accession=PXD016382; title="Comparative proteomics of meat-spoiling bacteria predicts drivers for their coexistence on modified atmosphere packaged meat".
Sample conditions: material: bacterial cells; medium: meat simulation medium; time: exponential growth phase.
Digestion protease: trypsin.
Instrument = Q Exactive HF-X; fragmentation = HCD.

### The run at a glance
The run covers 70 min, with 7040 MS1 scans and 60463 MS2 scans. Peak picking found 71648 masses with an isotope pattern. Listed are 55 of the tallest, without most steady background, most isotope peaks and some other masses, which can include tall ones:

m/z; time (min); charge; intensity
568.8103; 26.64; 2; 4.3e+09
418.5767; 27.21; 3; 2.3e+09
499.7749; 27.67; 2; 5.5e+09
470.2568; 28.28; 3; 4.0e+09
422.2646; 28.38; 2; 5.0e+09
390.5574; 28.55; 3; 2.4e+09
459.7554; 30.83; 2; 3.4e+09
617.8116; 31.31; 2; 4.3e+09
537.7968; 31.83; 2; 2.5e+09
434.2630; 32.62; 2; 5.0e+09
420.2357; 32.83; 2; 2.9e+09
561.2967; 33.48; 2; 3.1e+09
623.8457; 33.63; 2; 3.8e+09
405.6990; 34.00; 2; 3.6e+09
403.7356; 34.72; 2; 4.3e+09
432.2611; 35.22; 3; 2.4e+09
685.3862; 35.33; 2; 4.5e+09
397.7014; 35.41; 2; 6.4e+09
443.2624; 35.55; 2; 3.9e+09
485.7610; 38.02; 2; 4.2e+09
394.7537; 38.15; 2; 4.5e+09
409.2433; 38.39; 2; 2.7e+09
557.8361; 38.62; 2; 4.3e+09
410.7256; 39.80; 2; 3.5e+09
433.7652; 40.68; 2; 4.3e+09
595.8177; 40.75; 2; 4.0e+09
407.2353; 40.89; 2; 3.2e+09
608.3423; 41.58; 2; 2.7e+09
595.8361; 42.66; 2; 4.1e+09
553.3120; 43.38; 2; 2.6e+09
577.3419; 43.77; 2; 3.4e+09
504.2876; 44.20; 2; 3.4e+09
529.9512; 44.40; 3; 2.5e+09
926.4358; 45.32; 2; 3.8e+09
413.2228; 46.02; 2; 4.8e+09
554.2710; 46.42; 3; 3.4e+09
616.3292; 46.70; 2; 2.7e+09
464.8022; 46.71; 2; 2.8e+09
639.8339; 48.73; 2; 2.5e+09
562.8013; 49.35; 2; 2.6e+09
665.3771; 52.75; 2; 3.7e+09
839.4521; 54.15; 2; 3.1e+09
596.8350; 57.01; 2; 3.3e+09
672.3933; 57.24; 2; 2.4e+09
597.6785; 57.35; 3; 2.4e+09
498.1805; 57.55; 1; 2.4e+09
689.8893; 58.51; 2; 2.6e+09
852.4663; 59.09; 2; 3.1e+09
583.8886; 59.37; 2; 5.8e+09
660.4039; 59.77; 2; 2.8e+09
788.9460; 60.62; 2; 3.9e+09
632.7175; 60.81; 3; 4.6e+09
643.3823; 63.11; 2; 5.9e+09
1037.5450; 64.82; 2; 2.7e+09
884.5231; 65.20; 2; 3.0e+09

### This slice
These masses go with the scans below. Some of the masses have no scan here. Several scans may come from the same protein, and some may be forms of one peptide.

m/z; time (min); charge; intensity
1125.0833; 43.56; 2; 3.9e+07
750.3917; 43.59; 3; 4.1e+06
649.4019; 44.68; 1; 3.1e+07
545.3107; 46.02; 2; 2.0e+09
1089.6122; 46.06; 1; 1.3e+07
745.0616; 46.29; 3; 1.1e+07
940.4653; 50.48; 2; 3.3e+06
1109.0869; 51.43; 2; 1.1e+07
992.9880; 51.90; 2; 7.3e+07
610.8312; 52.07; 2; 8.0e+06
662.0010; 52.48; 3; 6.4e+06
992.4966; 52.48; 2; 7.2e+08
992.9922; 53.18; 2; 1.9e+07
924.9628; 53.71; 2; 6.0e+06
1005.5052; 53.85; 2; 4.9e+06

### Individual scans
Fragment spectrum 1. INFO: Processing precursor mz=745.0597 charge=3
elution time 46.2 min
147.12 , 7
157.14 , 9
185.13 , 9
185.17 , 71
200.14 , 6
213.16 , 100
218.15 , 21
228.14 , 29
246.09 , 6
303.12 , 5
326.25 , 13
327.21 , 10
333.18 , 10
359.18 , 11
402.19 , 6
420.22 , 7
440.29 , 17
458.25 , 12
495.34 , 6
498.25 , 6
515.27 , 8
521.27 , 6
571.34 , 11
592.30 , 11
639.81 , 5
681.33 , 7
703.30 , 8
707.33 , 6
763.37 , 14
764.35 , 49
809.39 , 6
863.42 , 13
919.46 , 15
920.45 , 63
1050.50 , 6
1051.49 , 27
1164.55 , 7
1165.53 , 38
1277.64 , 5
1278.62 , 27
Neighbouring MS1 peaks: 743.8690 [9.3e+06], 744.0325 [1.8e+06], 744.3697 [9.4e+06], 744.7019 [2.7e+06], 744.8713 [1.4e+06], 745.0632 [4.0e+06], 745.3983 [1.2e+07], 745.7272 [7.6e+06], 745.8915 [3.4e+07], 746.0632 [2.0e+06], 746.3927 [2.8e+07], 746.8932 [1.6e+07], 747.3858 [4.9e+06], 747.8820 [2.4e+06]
Top hit: AILSGAQAANSPVMIQTSM(+15.99)GAAK 60%
Source protein: Fructose-1,6-bisphosphate aldolase, class II (fba, A0A1D2LKQ5), if the peptide is right
Assignments: 147.12 y1, 157.14 a2, 185.13 b2, 200.14 y2-18, 218.15 y2, 681.33 y7, 809.39 y8
Probably mixed in: IVINMGVGDATSNAK, 2+, precursor 745.40. Ions: 213.16 b2, 326.25 b3, 440.29 b4, 571.34 b5, 763.37 y8, 919.46 y10, 1050.50 y11, 1164.55 y12, 1277.64 y13

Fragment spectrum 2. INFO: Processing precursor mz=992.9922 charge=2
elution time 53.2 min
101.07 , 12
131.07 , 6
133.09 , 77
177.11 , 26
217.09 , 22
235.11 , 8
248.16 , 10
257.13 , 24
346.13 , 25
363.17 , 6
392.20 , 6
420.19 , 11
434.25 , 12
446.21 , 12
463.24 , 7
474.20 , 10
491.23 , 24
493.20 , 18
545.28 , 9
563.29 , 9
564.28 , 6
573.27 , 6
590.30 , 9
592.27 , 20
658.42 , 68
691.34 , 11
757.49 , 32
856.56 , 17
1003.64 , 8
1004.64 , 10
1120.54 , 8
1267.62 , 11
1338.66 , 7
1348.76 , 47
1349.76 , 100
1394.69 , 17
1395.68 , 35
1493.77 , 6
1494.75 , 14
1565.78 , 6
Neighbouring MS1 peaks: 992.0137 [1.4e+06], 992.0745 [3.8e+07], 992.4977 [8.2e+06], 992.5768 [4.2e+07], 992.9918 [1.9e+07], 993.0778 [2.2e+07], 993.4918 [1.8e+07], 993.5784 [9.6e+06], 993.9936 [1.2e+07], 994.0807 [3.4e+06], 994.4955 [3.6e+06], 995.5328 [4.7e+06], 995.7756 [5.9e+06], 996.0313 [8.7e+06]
Top hit: AGQYAVGAFNTN(+0.98)NLEWTK 35%; else AGQYAVGAFN(+0.98)TNNLEWTK 30%; else AGQYAVGAFNTNN(+0.98)LEWTK 30%
The peaks do not settle the modification site.
Source protein: Fructose-1,6-bisphosphate aldolase, class II (fba, A0A1D2LKQ5)
Assignments, taking the likeliest candidate: 101.07 a2, 248.16 y2, 257.13 b3, 363.17 internal QYA, 392.20 a4, 420.19 b4, 434.25 y3, 463.24 a5, 491.23 b5, 545.28 y4-18, 563.29 y4, 573.27 b6-17, 590.30 b6, 1120.54 y9, 1267.62 y10, 1338.66 y11, 1395.68 y12, 1494.75 y13, 1565.78 y14

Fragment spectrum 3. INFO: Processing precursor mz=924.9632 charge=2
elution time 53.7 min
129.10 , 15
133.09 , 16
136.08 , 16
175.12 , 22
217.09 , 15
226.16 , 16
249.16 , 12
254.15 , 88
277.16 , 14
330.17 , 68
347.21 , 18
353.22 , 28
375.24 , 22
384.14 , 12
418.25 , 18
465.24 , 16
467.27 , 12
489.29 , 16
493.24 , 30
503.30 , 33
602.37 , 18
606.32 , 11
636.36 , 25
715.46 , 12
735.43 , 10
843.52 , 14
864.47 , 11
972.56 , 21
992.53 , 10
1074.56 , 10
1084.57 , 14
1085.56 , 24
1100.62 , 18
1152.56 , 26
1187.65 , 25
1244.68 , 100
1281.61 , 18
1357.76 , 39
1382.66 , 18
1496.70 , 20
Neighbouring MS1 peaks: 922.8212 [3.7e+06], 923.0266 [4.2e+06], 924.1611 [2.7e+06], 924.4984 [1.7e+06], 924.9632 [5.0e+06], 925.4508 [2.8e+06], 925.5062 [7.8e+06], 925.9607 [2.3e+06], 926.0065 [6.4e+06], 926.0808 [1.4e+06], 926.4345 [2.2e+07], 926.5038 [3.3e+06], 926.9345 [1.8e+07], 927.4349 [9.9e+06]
Top hit: (+26.02)-INVNTEC(+57.02)QEVFAAATR 85%
Source protein: Fructose-1,6-bisphosphate aldolase, class II (fba, A0A1D2LKQ5)
Assignments: 175.12 y1, 226.16 a2, 254.15 b2, 347.21 y3, 353.22 b3, 418.25 y4, 467.27 b4, 489.29 y5, 636.36 y6, 735.43 y7, 864.47 y8, 992.53 y9, 1152.56 y10, 1281.61 y11, 1382.66 y12, 1496.70 y13

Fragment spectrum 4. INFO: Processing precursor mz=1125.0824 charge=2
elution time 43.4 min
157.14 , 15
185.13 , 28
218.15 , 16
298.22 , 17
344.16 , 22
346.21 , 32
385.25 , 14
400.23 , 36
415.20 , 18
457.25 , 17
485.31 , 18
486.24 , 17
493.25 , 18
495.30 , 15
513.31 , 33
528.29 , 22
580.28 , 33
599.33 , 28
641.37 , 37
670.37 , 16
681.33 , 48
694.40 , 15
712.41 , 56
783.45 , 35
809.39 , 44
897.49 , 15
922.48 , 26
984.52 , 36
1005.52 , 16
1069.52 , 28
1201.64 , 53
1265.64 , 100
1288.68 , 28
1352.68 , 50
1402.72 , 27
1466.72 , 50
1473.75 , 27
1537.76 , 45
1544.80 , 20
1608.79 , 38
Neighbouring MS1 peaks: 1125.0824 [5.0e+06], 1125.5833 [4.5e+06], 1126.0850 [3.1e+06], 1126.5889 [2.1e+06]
Top hit: AILSGAQAANSPVM(+15.99)IQTSM(+15.99)GAAK 99%
Source protein: Fructose-1,6-bisphosphate aldolase, class II (fba, A0A1D2LKQ5)
Assignments: 157.14 a2, 185.13 b2, 218.15 y2, 298.22 b3, 344.16 internal SGAQ, 346.21 y4, 385.25 b4, 485.31 a6, 493.25 y5, 495.30 b6-18, 513.31 b6, 580.28 y6, 641.37 b7, 681.33 y7, 694.40 b8-18, 712.41 b8, 783.45 b9, 809.39 y8, 897.49 b10, 922.48 y9, 984.52 b11, 1005.52 y10-64, 1069.52 y10, 1201.64 y12-64, 1265.64 y12, 1288.68 y13-64, 1352.68 y13, 1402.72 y14-64, 1466.72 y14, 1473.75 y15-64, 1537.76 y15, 1544.80 y16-64, 1608.79 y16

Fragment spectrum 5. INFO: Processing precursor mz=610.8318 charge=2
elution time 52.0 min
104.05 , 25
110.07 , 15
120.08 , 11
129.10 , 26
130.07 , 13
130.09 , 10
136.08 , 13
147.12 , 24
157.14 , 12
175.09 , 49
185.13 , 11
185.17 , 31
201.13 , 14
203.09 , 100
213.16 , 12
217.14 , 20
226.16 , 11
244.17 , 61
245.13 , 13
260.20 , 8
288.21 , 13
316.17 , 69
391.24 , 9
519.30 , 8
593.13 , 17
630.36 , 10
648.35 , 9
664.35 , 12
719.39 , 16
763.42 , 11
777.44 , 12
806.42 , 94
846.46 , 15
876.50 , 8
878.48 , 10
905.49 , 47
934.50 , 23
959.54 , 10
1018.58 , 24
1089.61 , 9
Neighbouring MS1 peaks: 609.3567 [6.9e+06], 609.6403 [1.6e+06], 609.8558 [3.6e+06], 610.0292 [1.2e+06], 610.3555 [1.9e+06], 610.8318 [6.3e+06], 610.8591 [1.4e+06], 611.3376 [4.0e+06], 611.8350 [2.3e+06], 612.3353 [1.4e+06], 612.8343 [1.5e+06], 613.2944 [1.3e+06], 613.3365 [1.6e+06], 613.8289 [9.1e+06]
Top hit: MALVSAEQMLK 99%
Source protein: Fructose-1,6-bisphosphate aldolase, class II (fba, A0A1D2LKQ5)
Assignments: 104.05 immonium M, 129.10 y1-18, 130.09 y1-17, 147.12 y1, 157.14 internal AL-28, 175.09 a2, 185.13 internal AL, 185.17 internal LV-28, 203.09 b2, 213.16 internal LV, 217.14 internal ML-28, 245.13 internal ML, 260.20 y2, 316.17 b3, 391.24 y3, 519.30 y4, 648.35 y5, 719.39 y6, 806.42 y7, 905.49 y8, 1018.58 y9, 1089.61 y10

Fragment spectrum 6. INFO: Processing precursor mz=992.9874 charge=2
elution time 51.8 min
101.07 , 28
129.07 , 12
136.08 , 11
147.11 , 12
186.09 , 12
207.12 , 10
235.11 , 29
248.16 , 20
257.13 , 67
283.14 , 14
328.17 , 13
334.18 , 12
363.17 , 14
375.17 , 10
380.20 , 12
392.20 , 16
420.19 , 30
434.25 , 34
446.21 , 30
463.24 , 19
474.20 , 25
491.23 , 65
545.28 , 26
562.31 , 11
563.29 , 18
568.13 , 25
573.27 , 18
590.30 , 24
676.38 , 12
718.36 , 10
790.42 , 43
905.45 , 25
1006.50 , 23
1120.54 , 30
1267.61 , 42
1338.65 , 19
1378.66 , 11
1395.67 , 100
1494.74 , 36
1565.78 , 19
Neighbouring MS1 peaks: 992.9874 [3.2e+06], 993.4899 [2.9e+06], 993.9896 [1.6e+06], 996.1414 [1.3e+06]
Top hit: AGQYAVGAFNTN(+0.98)NLEWTK 90%; else AGQYAVGAFNTNN(+0.98)LEWTK 10%
The peaks do not settle the modification site.
Source protein: Fructose-1,6-bisphosphate aldolase, class II (fba, A0A1D2LKQ5)
Assignments, taking the likeliest candidate: 101.07 a2, 129.07 b2, 136.08 immonium Y, 147.11 y1, 186.09 internal GQ, 207.12 internal YA-28, 235.11 internal YA, 248.16 y2, 257.13 b3, 334.18 internal YAV, 363.17 internal QYA, 392.20 a4, 420.19 b4, 434.25 y3, 463.24 a5, 491.23 b5, 545.28 y4-18, 562.31 a6, 563.29 y4, 573.27 b6-17, 590.30 b6, 676.38 y5, 718.36 b8, 790.42 y6, 905.45 y7, 1006.50 y8, 1120.54 y9, 1267.61 y10, 1338.65 y11, 1378.66 y12-17, 1395.67 y12, 1494.74 y13, 1565.78 y14

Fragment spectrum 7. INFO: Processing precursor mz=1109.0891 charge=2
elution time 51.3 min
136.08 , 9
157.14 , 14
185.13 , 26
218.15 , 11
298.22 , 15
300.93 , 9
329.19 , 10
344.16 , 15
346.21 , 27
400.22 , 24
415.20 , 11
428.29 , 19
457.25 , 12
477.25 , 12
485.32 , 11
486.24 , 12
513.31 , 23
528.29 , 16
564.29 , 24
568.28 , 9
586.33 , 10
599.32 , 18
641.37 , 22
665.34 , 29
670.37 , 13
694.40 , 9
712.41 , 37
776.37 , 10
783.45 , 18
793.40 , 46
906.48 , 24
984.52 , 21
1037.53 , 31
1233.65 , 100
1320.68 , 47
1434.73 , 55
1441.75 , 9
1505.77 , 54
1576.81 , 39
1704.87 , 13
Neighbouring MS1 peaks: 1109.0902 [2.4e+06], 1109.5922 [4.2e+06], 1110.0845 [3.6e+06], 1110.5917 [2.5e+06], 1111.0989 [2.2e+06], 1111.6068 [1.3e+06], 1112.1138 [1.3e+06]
Compared with scan 4, this peptide measures about 31.99 Da lighter. Shared peaks include scan 4's b3, b6, b7, b8, b9, b11, y2 and y4. Moved by the same mass: that scan's y10 to 1037.53, y12 to 1233.65, y13 to 1320.68, y14 to 1434.73, y15 to 1505.77.
Top hit: AILSGAQAANSPVMIQTSMGAAK 99%
Source protein: Fructose-1,6-bisphosphate aldolase, class II (fba, A0A1D2LKQ5)
Assignments: 157.14 a2, 185.13 b2, 218.15 y2, 298.22 b3, 329.19 y4-17, 344.16 internal SGAQ, 346.21 y4, 477.25 y5, 485.32 a6, 513.31 b6, 564.29 y6, 641.37 b7, 665.34 y7, 670.37 internal PVMIQT, 694.40 b8-18, 712.41 b8, 776.37 y8-17, 783.45 b9, 793.40 y8, 906.48 y9, 984.52 b11, 1037.53 y10, 1233.65 y12, 1320.68 y13, 1434.73 y14, 1505.77 y15, 1576.81 y16, 1704.87 y17

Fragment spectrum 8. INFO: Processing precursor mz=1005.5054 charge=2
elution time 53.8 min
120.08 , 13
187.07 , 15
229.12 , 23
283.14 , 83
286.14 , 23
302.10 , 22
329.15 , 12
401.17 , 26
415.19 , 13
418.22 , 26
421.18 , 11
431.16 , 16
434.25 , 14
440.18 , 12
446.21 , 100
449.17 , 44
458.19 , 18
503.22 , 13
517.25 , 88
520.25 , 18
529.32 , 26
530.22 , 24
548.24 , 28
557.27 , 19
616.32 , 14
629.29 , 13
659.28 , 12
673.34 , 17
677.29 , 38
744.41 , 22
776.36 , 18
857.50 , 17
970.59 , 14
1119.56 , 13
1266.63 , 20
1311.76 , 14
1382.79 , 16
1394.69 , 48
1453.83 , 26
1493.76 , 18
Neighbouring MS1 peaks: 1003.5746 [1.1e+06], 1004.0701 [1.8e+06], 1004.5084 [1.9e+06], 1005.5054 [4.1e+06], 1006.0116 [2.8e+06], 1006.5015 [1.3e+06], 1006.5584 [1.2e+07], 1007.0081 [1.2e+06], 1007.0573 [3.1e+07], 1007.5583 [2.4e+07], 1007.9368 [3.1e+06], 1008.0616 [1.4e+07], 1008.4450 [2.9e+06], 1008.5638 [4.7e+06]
Top hit: (+26.02)-AGQYAVGAFNTNNLEWTK 40%
Source protein: Fructose-1,6-bisphosphate aldolase, class II (fba, A0A1D2LKQ5), if the peptide is right
Assignments: 120.08 immonium F, 283.14 b3, 418.22 a4, 434.25 y3, 446.21 b4, 517.25 b5, 616.32 b6, 673.34 b7, 1119.56 y9, 1266.63 y10, 1394.69 y12, 1493.76 y13

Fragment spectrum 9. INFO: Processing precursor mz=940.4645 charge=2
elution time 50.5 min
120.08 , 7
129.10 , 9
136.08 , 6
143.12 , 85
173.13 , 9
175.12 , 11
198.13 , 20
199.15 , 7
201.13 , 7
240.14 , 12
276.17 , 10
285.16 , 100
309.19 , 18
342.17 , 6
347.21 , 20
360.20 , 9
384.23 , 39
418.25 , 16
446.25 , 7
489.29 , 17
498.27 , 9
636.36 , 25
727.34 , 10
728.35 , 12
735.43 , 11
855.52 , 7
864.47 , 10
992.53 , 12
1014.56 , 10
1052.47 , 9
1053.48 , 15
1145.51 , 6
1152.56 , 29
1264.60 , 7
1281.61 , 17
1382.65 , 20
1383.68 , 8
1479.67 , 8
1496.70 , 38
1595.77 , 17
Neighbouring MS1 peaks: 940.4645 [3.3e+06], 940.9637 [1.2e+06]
Relative to scan 3, the neutral mass is about 31.00 Da heavier. Shared peaks include scan 3's y6, y7, y8, y9, y10, y11, y12 and y13. Moved by the same mass: that scan's b2 to 285.16, b3 to 384.23, b4 to 498.27.
Top hit: (+57.02)-INVNTEC(+57.02)QEVFAAATR 75%
Source protein: Fructose-1,6-bisphosphate aldolase, class II (fba, A0A1D2LKQ5), if the peptide is right
Assignments: 120.08 immonium F, 143.12 a1, 175.12 y1, 276.17 y2, 285.16 b2, 347.21 y3, 384.23 b3, 418.25 y4, 489.29 y5, 498.27 b4, 636.36 y6, 735.43 y7, 864.47 y8, 992.53 y9, 1145.51 b9, 1152.56 y10, 1281.61 y11, 1382.65 y12, 1479.67 y13-17, 1496.70 y13, 1595.77 y14

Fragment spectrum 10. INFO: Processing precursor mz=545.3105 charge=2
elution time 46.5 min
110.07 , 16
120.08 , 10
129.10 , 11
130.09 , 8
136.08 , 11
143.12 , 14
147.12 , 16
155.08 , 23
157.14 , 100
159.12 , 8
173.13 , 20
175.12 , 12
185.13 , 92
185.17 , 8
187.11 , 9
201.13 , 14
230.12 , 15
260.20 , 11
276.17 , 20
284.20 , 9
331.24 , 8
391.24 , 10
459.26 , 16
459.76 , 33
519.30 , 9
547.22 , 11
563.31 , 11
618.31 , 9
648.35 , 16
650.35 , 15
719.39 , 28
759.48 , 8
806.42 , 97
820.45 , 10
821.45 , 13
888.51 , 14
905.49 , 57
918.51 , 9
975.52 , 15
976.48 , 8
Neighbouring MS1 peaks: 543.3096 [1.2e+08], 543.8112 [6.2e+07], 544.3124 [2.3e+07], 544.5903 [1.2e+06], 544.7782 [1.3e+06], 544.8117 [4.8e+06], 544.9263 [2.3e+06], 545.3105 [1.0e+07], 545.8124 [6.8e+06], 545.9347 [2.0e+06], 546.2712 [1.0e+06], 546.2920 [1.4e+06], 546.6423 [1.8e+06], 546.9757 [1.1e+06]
Relative to scan 5, this peptide measures about 131.04 Da lighter. Recurring here: scan 5's y1, y2, y3, y4, y5, y6, y7 and y8. Moved by the same mass: that scan's b3 to 185.13 (b2 here).
Top hit: ALVSAEQMLK 99%
Source protein: Fructose-1,6-bisphosphate aldolase, class II (fba, A0A1D2LKQ5)
Assignments: 129.10 y1-18, 130.09 y1-17, 147.12 y1, 157.14 a2, 159.12 internal VS-28, 185.13 b2, 187.11 internal VS, 260.20 y2, 284.20 b3, 391.24 y3, 519.30 y4, 648.35 y5, 719.39 y6, 806.42 y7, 905.49 y8

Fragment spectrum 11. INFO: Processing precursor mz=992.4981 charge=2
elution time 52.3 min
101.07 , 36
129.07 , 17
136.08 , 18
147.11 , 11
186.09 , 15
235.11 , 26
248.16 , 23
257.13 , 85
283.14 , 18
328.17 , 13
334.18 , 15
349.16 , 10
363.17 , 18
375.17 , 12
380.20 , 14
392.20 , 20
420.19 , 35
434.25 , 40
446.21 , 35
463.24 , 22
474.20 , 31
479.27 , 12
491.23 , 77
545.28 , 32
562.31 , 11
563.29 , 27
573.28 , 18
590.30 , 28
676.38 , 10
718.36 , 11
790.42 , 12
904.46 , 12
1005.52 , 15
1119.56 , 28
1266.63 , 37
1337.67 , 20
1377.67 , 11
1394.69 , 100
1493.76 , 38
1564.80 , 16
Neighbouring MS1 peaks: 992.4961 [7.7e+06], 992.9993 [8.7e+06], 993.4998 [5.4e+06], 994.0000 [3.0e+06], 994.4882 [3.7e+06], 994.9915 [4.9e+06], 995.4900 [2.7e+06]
Against scan 6, the neutral mass is about 0.98 Da lighter. Recurring here: scan 6's b6, b8, y1, y2, y3, y4, y5 and y6. Shifted by that mass: scan 6's y7 to 904.46, y8 to 1005.52, y9 to 1119.56, y10 to 1266.63, y11 to 1337.67.
Top hit: AGQYAVGAFNTNNLEWTK 99%
Source protein: Fructose-1,6-bisphosphate aldolase, class II (fba, A0A1D2LKQ5)
Assignments: 101.07 a2, 129.07 b2, 136.08 immonium Y, 147.11 y1, 186.09 internal GQ, 235.11 internal YA, 248.16 y2, 257.13 b3, 334.18 internal YAV, 349.16 internal GQY, 363.17 internal QYA, 392.20 a4, 420.19 b4, 434.25 y3, 463.24 a5, 491.23 b5, 545.28 y4-18, 562.31 a6, 563.29 y4, 573.28 b6-17, 590.30 b6, 676.38 y5, 718.36 b8, 790.42 y6, 904.46 y7, 1005.52 y8, 1119.56 y9, 1266.63 y10, 1337.67 y11, 1377.67 y12-17, 1394.69 y12, 1493.76 y13, 1564.80 y14

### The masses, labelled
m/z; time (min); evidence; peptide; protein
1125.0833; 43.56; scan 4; AILSGAQAANSPVM(+15.99)IQTSM(+15.99)GAAK; fba
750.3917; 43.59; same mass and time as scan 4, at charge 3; AILSGAQAANSPVM(+15.99)IQTSM(+15.99)GAAK; fba
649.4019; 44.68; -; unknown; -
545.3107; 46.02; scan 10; ALVSAEQMLK; fba
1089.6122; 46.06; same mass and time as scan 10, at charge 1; ALVSAEQMLK; fba
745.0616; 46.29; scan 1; AILSGAQAANSPVMIQTSM(+15.99)GAAK (uncertain); fba, if the peptide is right
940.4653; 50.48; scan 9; (+57.02)-INVNTEC(+57.02)QEVFAAATR (uncertain); fba, if the peptide is right
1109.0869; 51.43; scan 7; AILSGAQAANSPVMIQTSMGAAK; fba
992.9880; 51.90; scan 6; AGQYAVGAFNTN(+0.98)NLEWTK (site uncertain); fba
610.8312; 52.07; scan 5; MALVSAEQMLK; fba
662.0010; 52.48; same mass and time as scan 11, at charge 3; AGQYAVGAFNTNNLEWTK; fba
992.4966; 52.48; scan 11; AGQYAVGAFNTNNLEWTK; fba
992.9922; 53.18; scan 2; AGQYAVGAFNTN(+0.98)NLEWTK (site uncertain); fba
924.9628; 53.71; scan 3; (+26.02)-INVNTEC(+57.02)QEVFAAATR; fba
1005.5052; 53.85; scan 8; (+26.02)-AGQYAVGAFNTNNLEWTK (only a guess); fba, if the peptide is right

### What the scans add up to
- Scans 2, 3, 4, 5, 6, 7, 10 and 11: 5 peptides of Fructose-1,6-bisphosphate aldolase, class II (fba, A0A1D2LKQ5). These scans cover residues 1-11, 15-55 and 229-244 of its 288 residues. Scans 1, 8 and 9 may belong here too.